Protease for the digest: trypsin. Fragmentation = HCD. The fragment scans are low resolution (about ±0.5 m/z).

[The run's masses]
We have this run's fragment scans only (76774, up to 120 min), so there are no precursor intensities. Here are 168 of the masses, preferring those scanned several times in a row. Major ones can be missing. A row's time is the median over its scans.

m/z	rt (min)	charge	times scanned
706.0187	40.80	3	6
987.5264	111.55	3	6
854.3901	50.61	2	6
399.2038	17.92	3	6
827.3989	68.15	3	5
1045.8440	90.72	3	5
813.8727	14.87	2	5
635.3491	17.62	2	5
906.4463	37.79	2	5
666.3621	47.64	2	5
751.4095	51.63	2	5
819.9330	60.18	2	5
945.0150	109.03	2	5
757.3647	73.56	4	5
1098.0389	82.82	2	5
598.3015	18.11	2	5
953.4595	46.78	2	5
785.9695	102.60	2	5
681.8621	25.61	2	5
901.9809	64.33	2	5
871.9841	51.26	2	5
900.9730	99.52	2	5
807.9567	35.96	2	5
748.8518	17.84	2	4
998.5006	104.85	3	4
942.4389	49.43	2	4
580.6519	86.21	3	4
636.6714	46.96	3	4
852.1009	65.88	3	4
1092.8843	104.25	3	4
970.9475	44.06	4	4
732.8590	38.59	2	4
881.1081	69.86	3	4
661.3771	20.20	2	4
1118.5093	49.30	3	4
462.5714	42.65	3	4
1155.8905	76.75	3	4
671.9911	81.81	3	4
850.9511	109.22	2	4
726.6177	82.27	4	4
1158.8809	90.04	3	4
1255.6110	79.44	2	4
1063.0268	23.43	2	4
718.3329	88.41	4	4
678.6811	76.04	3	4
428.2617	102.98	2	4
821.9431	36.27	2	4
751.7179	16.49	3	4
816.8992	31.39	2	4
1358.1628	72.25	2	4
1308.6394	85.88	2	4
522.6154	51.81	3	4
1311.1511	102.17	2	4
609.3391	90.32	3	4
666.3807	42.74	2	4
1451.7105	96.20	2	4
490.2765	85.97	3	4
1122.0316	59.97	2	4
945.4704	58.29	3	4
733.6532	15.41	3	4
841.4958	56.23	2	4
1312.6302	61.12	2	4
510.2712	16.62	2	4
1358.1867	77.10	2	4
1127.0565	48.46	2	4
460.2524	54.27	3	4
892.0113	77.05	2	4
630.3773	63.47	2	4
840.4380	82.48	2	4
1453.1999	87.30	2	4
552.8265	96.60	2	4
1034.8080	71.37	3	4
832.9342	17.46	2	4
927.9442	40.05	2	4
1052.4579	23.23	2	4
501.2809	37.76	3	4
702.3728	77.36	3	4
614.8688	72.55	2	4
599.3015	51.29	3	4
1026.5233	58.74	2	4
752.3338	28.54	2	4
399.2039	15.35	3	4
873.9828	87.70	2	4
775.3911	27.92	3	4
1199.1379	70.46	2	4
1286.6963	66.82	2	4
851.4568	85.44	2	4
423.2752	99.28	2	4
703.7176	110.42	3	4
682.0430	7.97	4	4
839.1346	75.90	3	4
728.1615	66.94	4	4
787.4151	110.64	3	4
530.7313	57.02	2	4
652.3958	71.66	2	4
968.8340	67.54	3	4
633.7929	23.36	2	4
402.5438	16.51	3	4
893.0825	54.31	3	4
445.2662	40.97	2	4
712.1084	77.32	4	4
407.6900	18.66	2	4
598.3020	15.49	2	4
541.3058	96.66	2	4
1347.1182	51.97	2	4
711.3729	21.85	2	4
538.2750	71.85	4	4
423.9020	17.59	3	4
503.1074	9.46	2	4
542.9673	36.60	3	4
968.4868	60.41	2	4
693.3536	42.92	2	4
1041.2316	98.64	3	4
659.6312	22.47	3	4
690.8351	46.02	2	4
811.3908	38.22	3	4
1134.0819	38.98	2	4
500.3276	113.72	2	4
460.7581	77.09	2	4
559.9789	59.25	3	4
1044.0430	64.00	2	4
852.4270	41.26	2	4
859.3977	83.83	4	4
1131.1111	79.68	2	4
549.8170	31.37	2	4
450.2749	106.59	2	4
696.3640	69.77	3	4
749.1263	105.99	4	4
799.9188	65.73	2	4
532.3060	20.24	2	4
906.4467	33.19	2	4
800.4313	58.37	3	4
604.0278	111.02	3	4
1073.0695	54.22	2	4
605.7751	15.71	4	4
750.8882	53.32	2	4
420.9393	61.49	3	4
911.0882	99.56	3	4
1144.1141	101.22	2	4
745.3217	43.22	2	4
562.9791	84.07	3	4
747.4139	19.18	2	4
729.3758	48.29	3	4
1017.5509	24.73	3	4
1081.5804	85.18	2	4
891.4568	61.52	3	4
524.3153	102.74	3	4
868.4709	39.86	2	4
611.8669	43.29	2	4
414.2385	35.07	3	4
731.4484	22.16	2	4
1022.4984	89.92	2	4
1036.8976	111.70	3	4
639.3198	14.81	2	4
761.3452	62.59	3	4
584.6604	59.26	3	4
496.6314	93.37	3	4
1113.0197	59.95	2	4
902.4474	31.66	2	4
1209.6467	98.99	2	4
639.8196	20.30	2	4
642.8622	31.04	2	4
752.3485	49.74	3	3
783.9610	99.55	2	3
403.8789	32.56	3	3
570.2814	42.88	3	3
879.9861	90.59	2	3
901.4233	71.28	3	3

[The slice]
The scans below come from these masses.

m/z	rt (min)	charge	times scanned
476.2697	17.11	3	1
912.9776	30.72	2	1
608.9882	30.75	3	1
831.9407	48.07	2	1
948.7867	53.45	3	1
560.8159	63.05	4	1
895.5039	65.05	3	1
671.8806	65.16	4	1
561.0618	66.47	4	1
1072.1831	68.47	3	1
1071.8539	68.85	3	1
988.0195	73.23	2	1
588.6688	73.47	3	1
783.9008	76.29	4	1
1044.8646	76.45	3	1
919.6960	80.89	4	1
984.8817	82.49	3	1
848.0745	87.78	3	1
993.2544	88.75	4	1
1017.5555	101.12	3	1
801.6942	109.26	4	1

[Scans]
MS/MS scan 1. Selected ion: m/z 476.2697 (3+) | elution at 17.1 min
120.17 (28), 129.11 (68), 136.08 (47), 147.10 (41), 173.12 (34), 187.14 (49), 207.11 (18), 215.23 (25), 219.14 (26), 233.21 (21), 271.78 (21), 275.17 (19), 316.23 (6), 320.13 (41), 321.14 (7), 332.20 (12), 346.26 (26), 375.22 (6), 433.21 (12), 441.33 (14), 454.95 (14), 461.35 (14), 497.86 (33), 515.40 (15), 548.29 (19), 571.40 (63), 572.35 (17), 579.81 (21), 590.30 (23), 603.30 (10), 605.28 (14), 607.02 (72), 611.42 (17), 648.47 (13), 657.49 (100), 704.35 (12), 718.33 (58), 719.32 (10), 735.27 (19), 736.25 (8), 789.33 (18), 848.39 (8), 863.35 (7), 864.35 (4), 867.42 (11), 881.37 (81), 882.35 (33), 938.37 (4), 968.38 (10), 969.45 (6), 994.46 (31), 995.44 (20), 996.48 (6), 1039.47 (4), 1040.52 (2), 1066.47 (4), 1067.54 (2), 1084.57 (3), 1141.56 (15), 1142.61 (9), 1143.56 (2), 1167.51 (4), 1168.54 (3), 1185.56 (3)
Proposed sequence: ITAFIYKEDAKK - confident, 99%
Fragment assignments: 657.49 (y11^2), 881.37 (y7), 607.02 (y10^2), 129.11 (y1-H2O), 571.40 (y9^2), 718.33 (y6), 187.14 (a2), 136.08 (Imm-Y), 147.10 (y1), 497.86 (y8^2), 882.35 (y7 M+1), 994.46 (y8), 120.17 (Imm-F), 346.26 (y3), 215.23 (b2), 590.30 (y5), 995.44 (y8 M+1), 275.17 (y2), 1141.56 (y9), 441.33 (y7^2), 461.35 (y4), 648.47 (y11-H2O^2), 433.21 (b4), 332.20 (y8^3), 719.32 (y6 M+1), 1142.61 (y9 M+1), 863.35 (y7-H2O), 864.35 (y7-H2O M+1)

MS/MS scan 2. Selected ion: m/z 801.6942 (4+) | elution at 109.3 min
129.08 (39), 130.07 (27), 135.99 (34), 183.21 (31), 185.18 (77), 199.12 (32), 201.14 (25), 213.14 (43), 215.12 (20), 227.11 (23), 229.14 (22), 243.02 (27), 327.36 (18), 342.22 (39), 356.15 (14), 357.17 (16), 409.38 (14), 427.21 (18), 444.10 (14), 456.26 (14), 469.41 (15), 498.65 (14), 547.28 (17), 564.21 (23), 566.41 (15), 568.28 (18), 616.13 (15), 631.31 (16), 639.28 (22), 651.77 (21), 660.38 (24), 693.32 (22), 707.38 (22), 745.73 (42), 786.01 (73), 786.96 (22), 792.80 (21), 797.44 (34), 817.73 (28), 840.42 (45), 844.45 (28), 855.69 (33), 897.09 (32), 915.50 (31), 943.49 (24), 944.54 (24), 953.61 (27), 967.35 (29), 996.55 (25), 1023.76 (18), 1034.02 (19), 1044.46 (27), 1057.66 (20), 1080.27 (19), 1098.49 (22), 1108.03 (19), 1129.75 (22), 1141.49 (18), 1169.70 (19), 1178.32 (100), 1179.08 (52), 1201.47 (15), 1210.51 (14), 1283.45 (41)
Proposed sequence: LVELLAPIPVTLDKEAWGFDHGSWGVLIK - fairly confident, 90%
Fragment assignments: 1178.32 (y21^2), 185.18 (a2), 786.01 (y21^3), 213.14 (b2), 1283.45 (y23^2), 342.22 (b3), 129.08 (y1-H2O), 797.44 (p-H2O^4), 915.50 (y16^2), 996.55 (y9), 639.28 (b6), 1129.75 (y20^2), 1080.27 (y19^2), 568.28 (b5), 356.15 (y3-NH3)

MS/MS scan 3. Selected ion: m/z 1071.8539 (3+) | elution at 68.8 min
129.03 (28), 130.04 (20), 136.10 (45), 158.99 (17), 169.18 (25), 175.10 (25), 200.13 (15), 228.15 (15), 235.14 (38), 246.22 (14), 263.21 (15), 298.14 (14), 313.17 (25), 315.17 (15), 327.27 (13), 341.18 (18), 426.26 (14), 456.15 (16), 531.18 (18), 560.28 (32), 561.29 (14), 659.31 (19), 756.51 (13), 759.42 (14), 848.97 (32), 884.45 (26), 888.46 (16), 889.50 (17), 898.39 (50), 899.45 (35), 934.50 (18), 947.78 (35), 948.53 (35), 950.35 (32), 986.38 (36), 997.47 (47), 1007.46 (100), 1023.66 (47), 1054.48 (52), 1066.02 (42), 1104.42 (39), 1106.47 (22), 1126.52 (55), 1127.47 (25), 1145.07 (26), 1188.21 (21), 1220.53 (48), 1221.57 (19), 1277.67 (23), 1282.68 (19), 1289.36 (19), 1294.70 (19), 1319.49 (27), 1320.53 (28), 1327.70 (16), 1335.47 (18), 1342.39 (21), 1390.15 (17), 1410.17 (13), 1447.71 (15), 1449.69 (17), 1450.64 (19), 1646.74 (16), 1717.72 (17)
Proposed sequence: KWTDQSGQDRYTTEVVVNVGGTMQMLGGR - fairly confident, 90%
Fragment assignments: 1007.46 (y10), 1054.48 (b18^2), 898.39 (b15^2), 1220.53 (y12), 997.47 (b17^2), 136.10 (Imm-Y), 1066.02 (p-H2O^3), 1104.42 (b19^2), 947.78 (b16^2), 848.97 (b14^2), 950.35 (y9), 1319.49 (y13), 175.10 (y1), 1106.47 (y11), 1342.39 (y25^2), 1221.57 (y12 M+1), 659.31 (b5), 1450.64 (y27^2), 531.18 (b4), 158.99 (Imm-W), 1646.74 (y16), 315.17 (b2), 759.42 (y15^2), 298.14 (b2-NH3)

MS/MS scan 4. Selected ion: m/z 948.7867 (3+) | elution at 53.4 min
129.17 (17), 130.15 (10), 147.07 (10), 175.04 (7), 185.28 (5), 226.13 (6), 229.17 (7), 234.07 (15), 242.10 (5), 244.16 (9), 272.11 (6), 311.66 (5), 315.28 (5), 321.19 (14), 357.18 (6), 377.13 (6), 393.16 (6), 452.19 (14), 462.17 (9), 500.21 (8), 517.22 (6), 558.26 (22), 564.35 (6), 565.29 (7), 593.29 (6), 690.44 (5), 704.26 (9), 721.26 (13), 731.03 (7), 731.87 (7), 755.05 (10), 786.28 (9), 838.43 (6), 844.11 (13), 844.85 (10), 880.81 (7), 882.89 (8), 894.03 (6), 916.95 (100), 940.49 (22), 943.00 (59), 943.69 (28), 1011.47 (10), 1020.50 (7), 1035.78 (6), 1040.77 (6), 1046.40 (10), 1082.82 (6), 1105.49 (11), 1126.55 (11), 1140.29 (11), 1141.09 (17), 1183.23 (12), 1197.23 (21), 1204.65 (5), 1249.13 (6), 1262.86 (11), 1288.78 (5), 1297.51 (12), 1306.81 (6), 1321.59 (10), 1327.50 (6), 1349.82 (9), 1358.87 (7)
Proposed sequence: QADTFPDRDHFGRIFYNQAIMSSK - confident, 99%
Fragment assignments: 943.00 (p-H2O^3), 1197.23 (b20^2), 234.07 (y2), 452.19 (y4), 321.19 (y3), 844.11 (y21^3), 1297.51 (b22-NH3^2 or b22-H2O^2), 1262.86 (b21^2), 1140.29 (b19^2), 1105.49 (b18^2), 1046.40 (b9), 147.07 (y1), 1349.82 (b23^2 or y23-H2O^2), 565.29 (y5), 1358.87 (y23^2)

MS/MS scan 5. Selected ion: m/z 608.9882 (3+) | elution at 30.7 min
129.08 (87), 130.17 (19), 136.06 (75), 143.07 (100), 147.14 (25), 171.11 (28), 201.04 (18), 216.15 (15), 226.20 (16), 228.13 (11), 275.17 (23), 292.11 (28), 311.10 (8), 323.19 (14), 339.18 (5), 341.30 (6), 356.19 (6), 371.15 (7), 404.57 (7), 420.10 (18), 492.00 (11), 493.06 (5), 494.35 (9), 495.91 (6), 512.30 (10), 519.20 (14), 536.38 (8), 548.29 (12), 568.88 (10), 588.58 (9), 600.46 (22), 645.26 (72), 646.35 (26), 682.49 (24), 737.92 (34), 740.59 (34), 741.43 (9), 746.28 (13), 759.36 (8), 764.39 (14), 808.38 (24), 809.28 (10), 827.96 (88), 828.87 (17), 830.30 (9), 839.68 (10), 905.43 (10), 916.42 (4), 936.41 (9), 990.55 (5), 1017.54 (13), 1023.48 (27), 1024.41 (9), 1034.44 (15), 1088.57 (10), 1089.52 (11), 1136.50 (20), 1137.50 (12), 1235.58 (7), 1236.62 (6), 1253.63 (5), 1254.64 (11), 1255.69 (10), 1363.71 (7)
Proposed sequence: AVYQQVISKYPGTDGAK - confident, 99%
Fragment assignments: 143.07 (a2), 827.96 (y15^2), 129.08 (y1-H2O), 136.06 (Imm-Y), 645.26 (y7), 171.11 (b2), 1023.48 (y10), 646.35 (y7 M+1), 147.14 (y1), 682.49 (y13^2), 808.38 (y8), 275.17 (y3), 1136.50 (y11), 201.04 (y2-NH3), 323.19 (y7^2), 746.28 (y14^2), 1017.54 (b9), 1137.50 (y11 M+1), 548.29 (y6), 568.88 (y11^2), 512.30 (y10^2), 809.28 (y8 M+1), 1024.41 (y10 M+1), 936.41 (y9), 1363.71 (y13), 404.57 (y8^2), 1235.58 (y12), 1236.62 (y12 M+1)

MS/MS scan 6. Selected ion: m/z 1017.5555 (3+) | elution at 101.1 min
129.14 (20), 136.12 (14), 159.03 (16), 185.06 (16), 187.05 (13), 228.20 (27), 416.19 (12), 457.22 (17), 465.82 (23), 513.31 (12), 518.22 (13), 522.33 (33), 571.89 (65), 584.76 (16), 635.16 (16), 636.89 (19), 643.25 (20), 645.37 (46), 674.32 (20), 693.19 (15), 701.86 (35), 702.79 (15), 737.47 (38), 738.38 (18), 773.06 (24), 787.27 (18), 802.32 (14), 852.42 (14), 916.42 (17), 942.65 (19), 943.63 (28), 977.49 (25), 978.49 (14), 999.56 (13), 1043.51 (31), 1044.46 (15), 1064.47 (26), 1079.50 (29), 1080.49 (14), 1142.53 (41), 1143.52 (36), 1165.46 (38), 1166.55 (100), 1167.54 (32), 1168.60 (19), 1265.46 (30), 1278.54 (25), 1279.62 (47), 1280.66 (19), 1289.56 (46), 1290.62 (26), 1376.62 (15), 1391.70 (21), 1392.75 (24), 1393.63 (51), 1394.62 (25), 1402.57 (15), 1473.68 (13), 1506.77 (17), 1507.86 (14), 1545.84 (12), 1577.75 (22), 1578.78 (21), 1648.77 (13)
Proposed sequence: TRVTNTEQLVFIAALNISYELAQEKAK - confident, 99%
Fragment assignments: 1166.55 (y10), 571.89 (b10^2), 1393.63 (y12), 1279.62 (y11), 645.37 (b11^2), 1289.56 (b11), 1142.53 (b10), 737.47 (b13^2), 1143.52 (b10 M+1), 701.86 (b12^2), 522.33 (b9^2), 1167.54 (y10 M+1), 1043.51 (b9), 1079.50 (y9), 1290.62 (b11 M+1), 1394.62 (y12 M+1), 977.49 (b18-H2O^2), 773.06 (b14^2), 465.82 (b8^2), 1577.75 (y14), 1578.78 (y14 M+1), 674.32 (y6), 1280.66 (y11 M+1), 787.27 (y7), 916.42 (y8), 1506.77 (y13), 457.22 (y4-H2O), 1044.46 (b9 M+1), 1376.62 (y12-NH3), 1402.57 (b12), 802.32 (b7), 1080.49 (y9 M+1), 136.12 (Imm-Y), 1507.86 (y13 M+1), 1648.77 (y15), 1473.68 (b13)

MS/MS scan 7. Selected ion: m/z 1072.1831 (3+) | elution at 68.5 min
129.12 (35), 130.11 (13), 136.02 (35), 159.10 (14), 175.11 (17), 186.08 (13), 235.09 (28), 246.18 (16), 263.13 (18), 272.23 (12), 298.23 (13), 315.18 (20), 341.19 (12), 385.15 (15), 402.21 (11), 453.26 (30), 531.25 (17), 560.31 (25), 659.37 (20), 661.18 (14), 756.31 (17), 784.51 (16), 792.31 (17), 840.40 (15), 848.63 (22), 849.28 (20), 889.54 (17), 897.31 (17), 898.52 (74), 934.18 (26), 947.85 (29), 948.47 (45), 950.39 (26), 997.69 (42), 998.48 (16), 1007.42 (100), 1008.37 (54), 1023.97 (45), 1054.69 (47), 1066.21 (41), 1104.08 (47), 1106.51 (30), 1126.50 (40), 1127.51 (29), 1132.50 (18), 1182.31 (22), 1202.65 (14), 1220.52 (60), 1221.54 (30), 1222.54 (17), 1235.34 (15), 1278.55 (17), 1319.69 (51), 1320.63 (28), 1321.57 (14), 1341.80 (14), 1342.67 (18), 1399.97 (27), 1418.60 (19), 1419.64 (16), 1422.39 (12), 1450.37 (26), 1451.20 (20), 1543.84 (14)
Proposed sequence: KWTDQSGQDRYTTEVVVNVGGTMQMLGGR with an M+1 precursor - doubtful, 35% or KWTDQSGQDRYTTEVVVN[Deamidated]VGGTMQMLGGR - doubtful, 20% or KWTDQSGQ[Deamidated]DRYTTEVVVNVGGTMQMLGGR - doubtful, 20%
Fragment assignments (best match): 1007.42 (y10), 898.52 (b15^2), 1220.52 (y12), 1008.37 (y10 M+1), 1319.69 (y13), 1104.08 (b19^2), 1054.69 (b18^2), 997.69 (b17^2), 136.02 (Imm-Y), 1221.54 (y12 M+1), 1106.51 (y11), 947.85 (b16^2), 1320.63 (y13 M+1), 1399.97 (y26^2), 1450.37 (y27^2), 950.39 (y9), 315.18 (b2), 849.28 (b14^2), 659.37 (b5 or b17-H2O^3), 1418.60 (y14), 1132.50 (b20^2), 1278.55 (y24^2), 175.11 (y1), 792.31 (y7), 531.25 (b4), 784.51 (b13^2), 1419.64 (y14 M+1), 385.15 (y4-NH3), 1202.65 (b22-H2O^2 or b10), 661.18 (y6), 159.10 (Imm-W), 402.21 (y4)

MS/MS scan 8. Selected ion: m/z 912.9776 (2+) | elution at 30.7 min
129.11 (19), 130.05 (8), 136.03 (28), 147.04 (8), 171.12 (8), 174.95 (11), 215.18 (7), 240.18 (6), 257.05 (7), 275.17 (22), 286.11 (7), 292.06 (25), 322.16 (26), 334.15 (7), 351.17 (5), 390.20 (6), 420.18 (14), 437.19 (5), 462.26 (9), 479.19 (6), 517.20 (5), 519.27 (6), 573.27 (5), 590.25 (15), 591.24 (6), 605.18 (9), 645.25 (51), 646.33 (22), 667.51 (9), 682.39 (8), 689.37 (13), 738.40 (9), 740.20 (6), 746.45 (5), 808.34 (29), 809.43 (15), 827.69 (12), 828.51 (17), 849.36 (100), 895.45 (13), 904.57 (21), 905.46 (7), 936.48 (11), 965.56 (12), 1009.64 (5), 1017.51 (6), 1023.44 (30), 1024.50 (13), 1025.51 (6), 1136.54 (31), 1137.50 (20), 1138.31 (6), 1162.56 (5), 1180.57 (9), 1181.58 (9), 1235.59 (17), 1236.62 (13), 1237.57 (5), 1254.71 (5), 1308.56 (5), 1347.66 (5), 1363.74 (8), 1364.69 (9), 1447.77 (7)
The same neutral mass as scan 5, in a different charge state and at about the same time. The peaks in common include that scan's y8, y9, y10, y11, y12, y13, y13^2 and y14^2.
Proposed sequence: AVYQQVISKYPGTDGAK - confident, 99%
Fragment assignments: 645.25 (y7), 1136.54 (y11), 1023.44 (y10), 808.34 (y8), 136.03 (Imm-Y), 275.17 (y3), 646.33 (y7 M+1), 1137.50 (y11 M+1), 129.11 (y1-H2O), 1235.59 (y12), 809.43 (y8 M+1), 590.25 (b5), 1024.50 (y10 M+1), 1236.62 (y12 M+1), 689.37 (b6), 936.48 (y9), 462.26 (b4), 1180.57 (b10), 682.39 (y13^2), 147.04 (y1), 171.12 (b2), 1363.74 (y13), 257.05 (y3-H2O), 334.15 (b3), 1017.51 (b9), 591.24 (b5 M+1), 390.20 (y4), 1162.56 (b10-H2O), 573.27 (b5-NH3), 746.45 (y14^2)

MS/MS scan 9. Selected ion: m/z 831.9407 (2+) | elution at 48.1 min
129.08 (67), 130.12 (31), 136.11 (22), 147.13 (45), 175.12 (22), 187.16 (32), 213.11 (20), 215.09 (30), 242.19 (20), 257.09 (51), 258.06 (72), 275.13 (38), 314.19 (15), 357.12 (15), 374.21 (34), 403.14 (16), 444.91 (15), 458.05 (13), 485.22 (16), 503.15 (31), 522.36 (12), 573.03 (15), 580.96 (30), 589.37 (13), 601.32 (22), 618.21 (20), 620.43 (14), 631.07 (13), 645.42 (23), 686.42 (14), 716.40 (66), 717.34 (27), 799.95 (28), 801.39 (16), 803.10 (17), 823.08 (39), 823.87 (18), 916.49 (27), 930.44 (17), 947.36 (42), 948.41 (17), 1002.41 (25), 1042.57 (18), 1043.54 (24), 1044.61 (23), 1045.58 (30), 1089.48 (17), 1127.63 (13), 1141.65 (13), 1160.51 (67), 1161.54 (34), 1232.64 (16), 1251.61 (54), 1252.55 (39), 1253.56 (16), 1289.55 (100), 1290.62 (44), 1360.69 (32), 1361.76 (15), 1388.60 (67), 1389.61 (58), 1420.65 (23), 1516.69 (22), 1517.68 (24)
Proposed sequence: VFRVVDSIEDEVQK - confident, 99%
Fragment assignments: 1289.55 (b11), 258.06 (y2-NH3), 129.08 (y1-H2O), 1160.51 (b10), 1388.60 (b12), 716.40 (b6), 1389.61 (b12 M+1), 257.09 (y2-H2O), 147.13 (y1), 1290.62 (b11 M+1), 947.36 (y8), 823.08 (p-H2O^2), 275.13 (y2), 374.21 (y3), 1161.54 (y10), 503.15 (y4), 1045.58 (b9), 916.49 (b8), 717.34 (b6 M+1), 1517.68 (b13 M+1), 645.42 (b11^2), 601.32 (b5), 1516.69 (b13), 618.21 (y5), 948.41 (y8 M+1), 930.44 (y8-NH3), 485.22 (b4-NH3 or y4-H2O), 403.14 (b3), 357.12 (y3-NH3), 631.07 (y11^2)

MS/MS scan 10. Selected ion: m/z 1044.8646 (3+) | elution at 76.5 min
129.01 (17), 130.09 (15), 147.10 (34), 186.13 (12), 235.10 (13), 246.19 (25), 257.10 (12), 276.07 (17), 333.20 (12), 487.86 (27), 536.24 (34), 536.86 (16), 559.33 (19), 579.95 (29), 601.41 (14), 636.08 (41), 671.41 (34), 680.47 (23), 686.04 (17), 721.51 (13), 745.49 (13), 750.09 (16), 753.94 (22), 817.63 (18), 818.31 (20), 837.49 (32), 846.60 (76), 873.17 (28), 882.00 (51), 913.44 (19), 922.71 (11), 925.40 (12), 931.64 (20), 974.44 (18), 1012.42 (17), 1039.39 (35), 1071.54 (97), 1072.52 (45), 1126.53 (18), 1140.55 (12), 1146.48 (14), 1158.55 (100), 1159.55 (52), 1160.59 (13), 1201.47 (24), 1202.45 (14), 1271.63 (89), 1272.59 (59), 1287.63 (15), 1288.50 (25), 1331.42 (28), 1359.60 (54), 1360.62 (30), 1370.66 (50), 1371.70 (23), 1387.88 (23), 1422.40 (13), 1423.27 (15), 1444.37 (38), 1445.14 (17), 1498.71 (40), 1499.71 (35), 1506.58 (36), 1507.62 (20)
Proposed sequence: SGEGMGIRLDNASAFQGAVISPHYDSLLVK - confident, 99%
Fragment assignments: 1158.55 (y10), 1071.54 (y9), 1271.63 (y11), 846.60 (b17^2), 1272.59 (y11 M+1), 1359.60 (b14), 1159.55 (y10 M+1), 882.00 (b18^2), 1370.66 (y12), 1072.52 (y9 M+1), 1498.71 (y14), 1444.37 (b28^2), 1506.58 (b15), 1499.71 (y14 M+1), 536.24 (y9^2), 147.10 (y1), 837.49 (y7), 1360.62 (b14 M+1), 579.95 (y10^2), 1331.42 (b26^2), 487.86 (y8^2), 246.19 (y2), 1288.50 (b13), 1201.47 (b12), 1387.88 (b27^2), 1371.70 (y12 M+1), 680.47 (b14^2), 753.94 (b15^2), 818.31 (b16^2), 931.64 (b19^2), 1507.62 (b15 M+1), 559.33 (y5), 974.44 (y8), 686.04 (y12^2), 129.01 (y1-H2O), 750.09 (y14^2), 1287.63 (b25^2), 601.41 (b12^2), 1202.45 (b12 M+1), 721.51 (y13^2), 925.40 (b27^3), 1140.55 (y10-H2O)

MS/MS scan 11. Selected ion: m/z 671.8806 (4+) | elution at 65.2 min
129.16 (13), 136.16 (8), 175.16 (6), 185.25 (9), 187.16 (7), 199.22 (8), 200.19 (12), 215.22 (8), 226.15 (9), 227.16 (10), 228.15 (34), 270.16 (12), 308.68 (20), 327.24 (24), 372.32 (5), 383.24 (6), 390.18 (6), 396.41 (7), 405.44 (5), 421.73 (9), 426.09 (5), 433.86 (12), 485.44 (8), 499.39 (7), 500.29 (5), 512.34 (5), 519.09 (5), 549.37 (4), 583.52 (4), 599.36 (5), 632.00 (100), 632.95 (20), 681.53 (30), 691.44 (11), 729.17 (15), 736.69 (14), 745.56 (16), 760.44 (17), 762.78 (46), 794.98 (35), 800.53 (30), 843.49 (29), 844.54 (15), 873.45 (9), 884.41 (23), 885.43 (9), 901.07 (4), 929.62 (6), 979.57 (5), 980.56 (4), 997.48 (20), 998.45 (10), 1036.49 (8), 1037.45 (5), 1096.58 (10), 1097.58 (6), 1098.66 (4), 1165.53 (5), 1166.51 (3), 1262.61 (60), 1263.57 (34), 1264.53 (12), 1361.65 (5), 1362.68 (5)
Proposed sequence: NKPATLSTGLVIQVPEYLSAGEKIR - fairly confident, 90%
Fragment assignments: 632.00 (y11^2), 1262.61 (y11), 1263.57 (y11 M+1), 681.53 (y12^2), 997.48 (b19-H2O^2), 760.44 (y7), 745.56 (y13^2), 736.69 (y13-H2O^2), 270.16 (y2-H2O), 226.15 (b2-NH3), 873.45 (y8), 1036.49 (y9), 215.22 (a2), 136.16 (Imm-Y), 175.16 (y1), 383.24 (a4), 1361.65 (y12), 1165.53 (y10), 1037.45 (y9 M+1), 512.34 (b5), 1362.68 (y12 M+1), 519.09 (y9^2), 583.52 (y10^2), 1166.51 (y10 M+1)

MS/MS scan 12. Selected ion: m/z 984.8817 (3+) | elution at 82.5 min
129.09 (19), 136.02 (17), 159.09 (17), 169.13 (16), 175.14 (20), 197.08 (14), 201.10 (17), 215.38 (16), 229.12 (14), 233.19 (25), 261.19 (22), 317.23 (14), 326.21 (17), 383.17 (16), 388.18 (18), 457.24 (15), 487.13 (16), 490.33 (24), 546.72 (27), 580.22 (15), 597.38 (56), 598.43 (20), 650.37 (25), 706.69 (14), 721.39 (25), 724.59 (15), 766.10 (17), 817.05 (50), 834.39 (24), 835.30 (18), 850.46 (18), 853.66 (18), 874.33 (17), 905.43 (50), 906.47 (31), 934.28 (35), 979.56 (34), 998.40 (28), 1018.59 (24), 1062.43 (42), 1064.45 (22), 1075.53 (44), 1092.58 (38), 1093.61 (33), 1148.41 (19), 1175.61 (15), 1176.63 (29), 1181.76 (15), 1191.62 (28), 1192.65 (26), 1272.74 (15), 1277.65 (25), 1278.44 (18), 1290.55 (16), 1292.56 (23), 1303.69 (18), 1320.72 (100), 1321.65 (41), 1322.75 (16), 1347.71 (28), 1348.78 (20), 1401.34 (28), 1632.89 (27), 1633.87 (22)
Proposed sequence: RGVLK[Carbamyl]PGVELVEPTSGNTGIALAYVAAAR - fairly confident, 90%
Fragment assignments: 1320.72 (b12 or y26^2), 597.38 (b5), 817.05 (y17^2), 905.43 (y9), 1075.53 (y11), 1092.58 (b10), 979.56 (b9), 1093.61 (b10 M+1), 906.47 (y9 M+1), 1176.63 (y12), 1191.62 (b11), 1347.71 (y14), 546.72 (b10^2), 1632.89 (y17), 1192.65 (b11 M+1), 650.37 (y6), 721.39 (y7), 834.39 (y8), 1018.59 (y10), 490.33 (b9^2), 1633.87 (y17 M+1), 598.43 (b5 M+1), 175.14 (y1), 1348.78 (y14 M+1), 129.09 (a1), 1303.69 (b12-NH3), 850.46 (b8), 388.18 (y4), 136.02 (Imm-Y), 159.09 (y3^2), 1290.55 (y13), 487.13 (y5), 1272.74 (y13-H2O), 317.23 (y3), 229.12 (y2-NH3), 197.08 (b2-NH3)

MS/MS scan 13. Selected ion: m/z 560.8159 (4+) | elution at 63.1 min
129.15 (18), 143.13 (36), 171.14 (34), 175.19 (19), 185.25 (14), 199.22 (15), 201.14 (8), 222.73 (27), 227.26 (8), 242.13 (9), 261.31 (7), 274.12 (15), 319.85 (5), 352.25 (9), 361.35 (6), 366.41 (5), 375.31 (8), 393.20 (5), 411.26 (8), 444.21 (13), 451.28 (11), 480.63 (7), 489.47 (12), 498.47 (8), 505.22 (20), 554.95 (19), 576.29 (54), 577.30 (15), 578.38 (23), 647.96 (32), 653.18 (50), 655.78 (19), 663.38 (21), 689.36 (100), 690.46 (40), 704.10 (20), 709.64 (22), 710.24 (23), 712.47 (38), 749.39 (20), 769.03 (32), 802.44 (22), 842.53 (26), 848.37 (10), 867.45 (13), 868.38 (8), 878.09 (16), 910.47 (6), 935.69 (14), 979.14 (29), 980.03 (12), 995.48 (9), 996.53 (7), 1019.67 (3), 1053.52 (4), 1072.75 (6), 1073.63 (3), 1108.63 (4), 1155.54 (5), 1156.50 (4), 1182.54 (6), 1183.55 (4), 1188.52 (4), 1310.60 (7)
Proposed sequence: LGLSDAFLIKENHIIASGSVR - confident, 99%
Fragment assignments: 689.36 (y7), 576.29 (y6), 653.18 (y18^3), 690.46 (y7 M+1), 712.47 (y13^2), 143.13 (a2), 171.14 (b2), 769.03 (y14^2), 979.14 (y18^2), 842.53 (y15^2), 802.44 (y8), 505.22 (y5), 175.19 (y1), 655.78 (y12^2), 878.09 (y16^2), 274.12 (y2), 577.30 (y6 M+1), 935.69 (y17^2), 1310.60 (y12), 1182.54 (y11), 361.35 (y3), 1053.52 (y10), 1183.55 (y11 M+1)

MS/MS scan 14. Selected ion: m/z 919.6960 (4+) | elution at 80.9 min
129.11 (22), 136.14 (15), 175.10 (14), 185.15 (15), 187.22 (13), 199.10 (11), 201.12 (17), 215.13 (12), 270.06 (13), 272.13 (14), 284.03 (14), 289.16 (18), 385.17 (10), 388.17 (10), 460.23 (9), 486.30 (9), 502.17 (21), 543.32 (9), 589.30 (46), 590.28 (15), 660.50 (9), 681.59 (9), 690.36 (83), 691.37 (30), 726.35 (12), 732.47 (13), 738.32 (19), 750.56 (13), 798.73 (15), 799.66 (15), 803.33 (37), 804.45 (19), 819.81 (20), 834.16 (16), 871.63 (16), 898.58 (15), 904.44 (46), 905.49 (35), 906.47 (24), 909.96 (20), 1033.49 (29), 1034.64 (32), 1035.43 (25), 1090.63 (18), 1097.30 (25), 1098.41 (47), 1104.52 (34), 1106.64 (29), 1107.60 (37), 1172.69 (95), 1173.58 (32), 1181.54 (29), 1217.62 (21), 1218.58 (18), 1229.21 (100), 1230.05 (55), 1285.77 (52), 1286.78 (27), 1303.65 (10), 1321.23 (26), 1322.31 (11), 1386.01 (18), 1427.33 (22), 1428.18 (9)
Proposed sequence: AKGGGDETFVQGRYEGFGPN[Deamidated]GSMIIAETLTSNVNR with an M+2 precursor - fairly confident, 85%
Fragment assignments: 1229.21 (b24^2), 1172.69 (b23^2), 690.36 (y6), 1285.77 (b25^2), 1098.41 (b22-H2O^2 or b22-NH3^2), 589.30 (y5), 904.44 (y8), 803.33 (y7), 1104.52 (y10), 1034.64 (b20^2), 691.37 (y6 M+1), 1033.49 (y9), 1321.23 (b26^2), 1427.33 (b28-H2O^2), 129.11 (b3^2), 1217.62 (y11), 502.17 (y4), 909.96 (y17^2), 819.81 (b24^3), 738.32 (b22^3), 804.45 (y7 M+1), 289.16 (y2), 1386.01 (b27^2), 1218.58 (y11 M+1), 136.14 (Imm-Y), 590.28 (y5 M+1), 175.10 (y1), 272.13 (y2-NH3), 1303.65 (b13), 388.17 (y3), 486.30 (b6)

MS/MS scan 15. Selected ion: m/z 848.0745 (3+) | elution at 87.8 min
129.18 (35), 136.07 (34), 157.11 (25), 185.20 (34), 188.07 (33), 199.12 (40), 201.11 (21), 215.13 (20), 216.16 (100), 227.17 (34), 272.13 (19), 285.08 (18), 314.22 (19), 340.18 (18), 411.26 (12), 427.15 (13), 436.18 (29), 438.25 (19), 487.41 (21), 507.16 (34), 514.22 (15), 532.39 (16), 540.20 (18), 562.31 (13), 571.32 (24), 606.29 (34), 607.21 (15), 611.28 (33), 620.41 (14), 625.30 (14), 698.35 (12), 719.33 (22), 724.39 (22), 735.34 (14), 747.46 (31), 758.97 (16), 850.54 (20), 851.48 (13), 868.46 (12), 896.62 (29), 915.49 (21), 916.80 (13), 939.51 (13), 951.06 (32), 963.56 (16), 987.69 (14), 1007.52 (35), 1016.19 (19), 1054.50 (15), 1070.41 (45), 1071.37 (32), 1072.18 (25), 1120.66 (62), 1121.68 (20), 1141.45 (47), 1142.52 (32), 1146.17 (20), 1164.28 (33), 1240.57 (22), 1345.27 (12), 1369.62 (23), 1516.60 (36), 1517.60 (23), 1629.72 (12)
Proposed sequence: NTSPEIAEAIFEVAGYDEKMAEK - confident, 99%
Fragment assignments: 216.16 (b2), 1120.66 (y20^2), 1141.45 (y10), 1070.41 (y9), 1516.60 (y13), 1007.52 (y18^2), 136.07 (Imm-Y), 606.29 (y5), 507.16 (y8^2), 1164.28 (y21^2), 188.07 (a2), 951.06 (y17^2), 1142.52 (y10 M+1), 1071.37 (y9 M+1), 747.46 (y20^3), 571.32 (y10^2), 1517.60 (y13 M+1), 1369.62 (y12), 1240.57 (y11), 915.49 (y16^2), 285.08 (b3-H2O), 758.97 (y13^2), 607.21 (y5 M+1), 625.30 (b6-NH3), 735.34 (y6), 1629.72 (y14)

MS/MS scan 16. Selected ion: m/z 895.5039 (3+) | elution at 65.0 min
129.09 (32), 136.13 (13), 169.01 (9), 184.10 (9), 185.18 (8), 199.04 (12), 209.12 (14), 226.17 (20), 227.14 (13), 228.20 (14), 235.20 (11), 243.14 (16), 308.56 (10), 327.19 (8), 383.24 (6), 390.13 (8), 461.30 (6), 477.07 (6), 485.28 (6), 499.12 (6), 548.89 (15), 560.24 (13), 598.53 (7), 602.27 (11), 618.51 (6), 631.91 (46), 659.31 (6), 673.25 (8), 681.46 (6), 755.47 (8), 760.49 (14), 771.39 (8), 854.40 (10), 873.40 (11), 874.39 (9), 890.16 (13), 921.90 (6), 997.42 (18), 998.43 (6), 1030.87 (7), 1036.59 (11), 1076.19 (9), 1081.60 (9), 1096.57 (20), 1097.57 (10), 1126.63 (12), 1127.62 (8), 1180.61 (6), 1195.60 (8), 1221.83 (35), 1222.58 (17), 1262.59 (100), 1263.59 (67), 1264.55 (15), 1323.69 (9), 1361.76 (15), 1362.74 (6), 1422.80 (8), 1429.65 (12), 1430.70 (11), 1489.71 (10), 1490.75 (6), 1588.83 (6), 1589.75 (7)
The same neutral mass as scan 11, in a different charge state and at about the same time. Shared peaks include scan 11's y8, y9, y11, y11^2, y12 and y12^2.
Proposed sequence: NKPATLSTGLVIQVPEYLSAGEKIR - fairly confident, 85%
Fragment assignments: 1262.59 (y11), 1263.59 (y11 M+1), 631.91 (y11^2), 1221.83 (y23^2), 226.17 (b2-NH3), 243.14 (b2), 1361.76 (y12), 760.49 (y7 or b15^2), 136.13 (Imm-Y), 873.40 (y8), 1036.59 (y9), 602.27 (y5), 1489.71 (y13), 1323.69 (b13), 1422.80 (b14), 1195.60 (b12), 673.25 (y6), 1030.87 (y19^2), 598.53 (b12^2), 383.24 (a4), 681.46 (y12^2), 1362.74 (y12 M+1), 1490.75 (y13 M+1)

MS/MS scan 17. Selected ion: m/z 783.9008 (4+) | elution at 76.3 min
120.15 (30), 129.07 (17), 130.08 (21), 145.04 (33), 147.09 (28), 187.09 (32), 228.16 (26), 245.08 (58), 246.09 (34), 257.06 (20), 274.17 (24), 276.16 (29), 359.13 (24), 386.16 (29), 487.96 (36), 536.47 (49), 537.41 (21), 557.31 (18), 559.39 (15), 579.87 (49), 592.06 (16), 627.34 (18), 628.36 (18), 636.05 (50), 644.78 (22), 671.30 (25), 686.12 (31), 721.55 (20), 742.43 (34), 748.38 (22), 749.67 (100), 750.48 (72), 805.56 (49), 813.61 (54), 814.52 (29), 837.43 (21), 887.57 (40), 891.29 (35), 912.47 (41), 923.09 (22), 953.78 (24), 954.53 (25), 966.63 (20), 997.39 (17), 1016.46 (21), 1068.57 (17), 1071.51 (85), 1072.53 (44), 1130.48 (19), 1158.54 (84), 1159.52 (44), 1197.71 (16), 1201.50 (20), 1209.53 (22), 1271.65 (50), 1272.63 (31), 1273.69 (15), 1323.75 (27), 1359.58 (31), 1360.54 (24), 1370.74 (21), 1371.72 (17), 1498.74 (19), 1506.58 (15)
Same neutral mass as scan 10, at another charge and at about the same time. Shared peaks include scan 10's y9^2, y10, y10^2, y11, y12, y12^2, y13^2 and y14.
Proposed sequence: SGEGMGIRLDNASAFQGAVISPHYDSLLVK - confident, 99%
Fragment assignments: 1071.51 (y9), 1158.54 (y10), 813.61 (y15^2), 1271.65 (y11), 579.87 (y10^2), 536.47 (y9^2), 1159.52 (y10 M+1), 1072.53 (y9 M+1), 887.57 (y16^2), 487.96 (y8^2), 891.29 (y25^3), 246.09 (y2 or a3), 145.04 (b2), 1359.58 (b14), 1272.63 (y11 M+1), 686.12 (y12^2), 120.15 (Imm-F), 147.09 (y1), 228.16 (y2-H2O), 359.13 (y3), 274.17 (b3), 953.78 (y27^3), 1360.54 (b14 M+1), 644.78 (b13^2 or y18^3), 923.09 (y17^2), 130.08 (y1-NH3), 837.43 (y7), 1370.74 (y12), 1016.46 (b10), 966.63 (y18^2), 721.55 (y13^2), 1201.50 (b12), 1130.48 (b11), 1498.74 (y14), 129.07 (y1-H2O), 1371.72 (y12 M+1), 592.06 (y16^3), 559.39 (y5), 1506.58 (b15)

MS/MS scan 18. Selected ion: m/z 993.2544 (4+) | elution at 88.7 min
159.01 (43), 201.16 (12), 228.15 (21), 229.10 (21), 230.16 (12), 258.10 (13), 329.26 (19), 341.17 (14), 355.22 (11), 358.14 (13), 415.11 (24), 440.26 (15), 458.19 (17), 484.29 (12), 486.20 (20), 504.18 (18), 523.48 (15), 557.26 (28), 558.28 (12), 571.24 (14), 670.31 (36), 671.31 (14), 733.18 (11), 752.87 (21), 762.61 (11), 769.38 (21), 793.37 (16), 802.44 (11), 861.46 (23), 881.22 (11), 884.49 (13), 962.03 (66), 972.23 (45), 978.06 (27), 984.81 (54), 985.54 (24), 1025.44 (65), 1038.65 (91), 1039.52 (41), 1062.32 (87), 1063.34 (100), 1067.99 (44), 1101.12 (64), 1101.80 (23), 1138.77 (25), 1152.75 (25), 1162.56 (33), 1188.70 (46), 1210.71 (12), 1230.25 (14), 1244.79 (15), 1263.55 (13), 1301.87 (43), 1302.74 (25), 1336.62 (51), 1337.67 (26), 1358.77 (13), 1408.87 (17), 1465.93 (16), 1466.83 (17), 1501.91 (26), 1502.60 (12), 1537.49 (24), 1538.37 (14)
Proposed sequence: VEWAALVQAADTLNLAEVPKEPTEGYEHDETFLRK - confident, 99%
Fragment assignments: 1038.65 (y17^2), 1025.44 (y27^3), 1101.12 (y29^3), 1067.99 (y28^3), 159.01 (Imm-W), 1301.87 (y22^2), 670.31 (b6), 1162.56 (y31^3), 557.26 (b5), 978.06 (y25^3), 1501.91 (y26^2), 1152.75 (y19^2), 1138.77 (y30^3), 1537.49 (y27^2), 415.11 (b3), 861.46 (y14^2), 769.38 (b7), 486.20 (b4), 1408.87 (y24^2), 458.19 (a4), 793.37 (y6), 1244.79 (y21^2), 523.48 (y8^2), 671.31 (b6 M+1), 558.28 (b5 M+1), 201.16 (a2)

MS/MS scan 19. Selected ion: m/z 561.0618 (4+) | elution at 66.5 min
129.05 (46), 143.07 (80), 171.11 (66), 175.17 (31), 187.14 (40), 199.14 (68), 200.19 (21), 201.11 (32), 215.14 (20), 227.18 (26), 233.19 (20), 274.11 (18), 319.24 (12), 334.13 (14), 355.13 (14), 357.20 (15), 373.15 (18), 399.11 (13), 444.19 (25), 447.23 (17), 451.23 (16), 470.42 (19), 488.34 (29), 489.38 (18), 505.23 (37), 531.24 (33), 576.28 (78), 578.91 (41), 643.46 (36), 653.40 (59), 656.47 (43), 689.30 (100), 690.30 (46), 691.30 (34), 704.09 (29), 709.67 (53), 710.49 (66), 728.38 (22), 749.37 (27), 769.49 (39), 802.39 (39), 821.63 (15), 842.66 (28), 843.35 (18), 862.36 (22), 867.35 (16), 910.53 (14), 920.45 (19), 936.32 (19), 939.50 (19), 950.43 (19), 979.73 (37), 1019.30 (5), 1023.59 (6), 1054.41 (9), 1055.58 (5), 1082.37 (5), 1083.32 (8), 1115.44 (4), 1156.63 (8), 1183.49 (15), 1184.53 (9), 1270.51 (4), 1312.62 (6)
Compared with scan 13, the neutral mass is about 0.98 Da heavier. Recurring here: that scan's y1, y2, y5, y6, y7, y8, y14^2 and y18^3.
Proposed sequence: LGLSDAFLIKEN[Deamidated]HIIASGSVR - fairly confident, 95%
Fragment assignments: 689.30 (y7), 143.07 (a2), 576.28 (y6), 171.11 (b2), 653.40 (y18^3), 690.30 (y7 M+1), 656.47 (y12^2), 802.39 (y8), 769.49 (y14^2), 505.23 (y5), 979.73 (y18^2), 175.17 (y1), 488.34 (y5-NH3), 936.32 (y17^2), 939.50 (y9), 470.42 (y9^2), 843.35 (y15^2), 274.11 (y2), 1183.49 (y11), 1184.53 (y11 M+1), 1054.41 (y10)

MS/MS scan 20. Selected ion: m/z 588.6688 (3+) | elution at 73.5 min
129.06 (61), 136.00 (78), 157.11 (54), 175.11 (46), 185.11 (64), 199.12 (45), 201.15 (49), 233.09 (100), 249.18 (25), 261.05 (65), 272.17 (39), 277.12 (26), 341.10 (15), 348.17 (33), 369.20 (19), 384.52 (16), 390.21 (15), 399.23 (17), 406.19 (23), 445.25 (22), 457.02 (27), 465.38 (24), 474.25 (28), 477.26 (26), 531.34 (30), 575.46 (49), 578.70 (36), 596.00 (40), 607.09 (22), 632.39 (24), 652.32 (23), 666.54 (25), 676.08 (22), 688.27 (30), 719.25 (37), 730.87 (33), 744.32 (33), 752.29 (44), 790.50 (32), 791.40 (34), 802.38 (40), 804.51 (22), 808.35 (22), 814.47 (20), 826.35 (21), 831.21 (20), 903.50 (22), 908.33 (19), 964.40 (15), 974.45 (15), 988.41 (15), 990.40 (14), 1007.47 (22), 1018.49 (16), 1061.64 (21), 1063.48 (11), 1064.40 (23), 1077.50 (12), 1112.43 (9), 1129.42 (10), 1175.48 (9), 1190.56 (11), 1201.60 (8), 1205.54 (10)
Proposed sequence: IFEALESALATATK[Carbamyl]KK - tentative, 50% or IFEALESALATATKK[Carbamyl]K - doubtful, 35%
The fragments leave the site open.
Fragment assignments (best match): 233.09 (a2), 261.05 (b2), 129.06 (y1-H2O), 752.29 (y14^2), 596.00 (y11^2), 719.25 (y6), 790.50 (y7), 688.27 (y13^2), 531.34 (y10^2), 652.32 (y12^2), 903.50 (y8), 826.35 (y15^2), 1061.64 (y10), 390.21 (b3), 974.45 (b9 or y9), 1190.56 (y11)

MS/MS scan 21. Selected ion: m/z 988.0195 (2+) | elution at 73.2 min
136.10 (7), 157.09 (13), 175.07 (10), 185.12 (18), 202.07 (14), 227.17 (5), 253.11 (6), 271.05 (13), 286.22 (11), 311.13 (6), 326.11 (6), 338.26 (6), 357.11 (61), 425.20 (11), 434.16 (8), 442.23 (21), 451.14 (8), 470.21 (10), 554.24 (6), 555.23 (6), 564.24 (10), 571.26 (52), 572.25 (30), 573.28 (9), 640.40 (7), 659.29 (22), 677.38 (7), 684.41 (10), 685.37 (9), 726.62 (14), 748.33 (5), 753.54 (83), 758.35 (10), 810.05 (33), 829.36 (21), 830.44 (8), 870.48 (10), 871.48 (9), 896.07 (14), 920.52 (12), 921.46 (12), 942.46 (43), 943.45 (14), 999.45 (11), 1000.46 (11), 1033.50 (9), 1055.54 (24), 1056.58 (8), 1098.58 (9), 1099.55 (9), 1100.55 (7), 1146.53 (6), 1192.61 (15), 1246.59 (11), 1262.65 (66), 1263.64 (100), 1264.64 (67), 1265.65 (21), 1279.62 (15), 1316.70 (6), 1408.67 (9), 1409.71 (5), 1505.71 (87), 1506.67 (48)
Proposed sequence: ALGDIPESHILAVSSFYR - confident, 99%
Fragment assignments: 1505.71 (y13), 753.54 (y13^2), 1262.65 (y11-NH3), 357.11 (b4), 1506.67 (y13 M+1), 942.46 (y8), 810.05 (y14^2), 572.25 (y4), 1055.54 (y9), 659.29 (y5), 829.36 (y7), 442.23 (a5), 185.12 (b2), 1192.61 (y10), 1279.62 (y11), 943.45 (y8 M+1), 896.07 (y16^2), 157.09 (a2 or y1-H2O), 920.52 (b9), 175.07 (y1), 470.21 (b5), 758.35 (y6), 573.28 (y4 M+1), 1408.67 (y12), 1033.50 (b10), 830.44 (y7 M+1), 1056.58 (y9 M+1), 640.40 (y11^2), 136.10 (Imm-Y), 1316.70 (b13), 1146.53 (b11), 554.24 (y4-H2O), 338.26 (y2), 1409.71 (y12 M+1)

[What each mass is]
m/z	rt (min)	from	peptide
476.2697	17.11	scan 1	ITAFIYKEDAKK
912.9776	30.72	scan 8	AVYQQVISKYPGTDGAK
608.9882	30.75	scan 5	AVYQQVISKYPGTDGAK
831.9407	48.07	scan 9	VFRVVDSIEDEVQK
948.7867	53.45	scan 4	QADTFPDRDHFGRIFYNQAIMSSK
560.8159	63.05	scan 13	LGLSDAFLIKENHIIASGSVR
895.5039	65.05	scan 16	NKPATLSTGLVIQVPEYLSAGEKIR
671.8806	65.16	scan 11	NKPATLSTGLVIQVPEYLSAGEKIR
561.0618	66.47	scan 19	LGLSDAFLIKEN[Deamidated]HIIASGSVR
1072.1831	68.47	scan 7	KWTDQSGQDRYTTEVVVNVGGTMQMLGGR with an M+1 precursor (only a guess)
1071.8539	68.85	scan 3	KWTDQSGQDRYTTEVVVNVGGTMQMLGGR
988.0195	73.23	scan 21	ALGDIPESHILAVSSFYR
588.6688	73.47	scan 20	IFEALESALATATK[Carbamyl]KK (site uncertain)
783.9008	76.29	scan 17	SGEGMGIRLDNASAFQGAVISPHYDSLLVK
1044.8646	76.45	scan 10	SGEGMGIRLDNASAFQGAVISPHYDSLLVK
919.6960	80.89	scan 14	AKGGGDETFVQGRYEGFGPN[Deamidated]GSMIIAETLTSNVNR with an M+2 precursor
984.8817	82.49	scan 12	RGVLK[Carbamyl]PGVELVEPTSGNTGIALAYVAAAR
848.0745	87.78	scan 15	NTSPEIAEAIFEVAGYDEKMAEK
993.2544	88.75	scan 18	VEWAALVQAADTLNLAEVPKEPTEGYEHDETFLRK
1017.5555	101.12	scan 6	TRVTNTEQLVFIAALNISYELAQEKAK
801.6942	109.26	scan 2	LVELLAPIPVTLDKEAWGFDHGSWGVLIK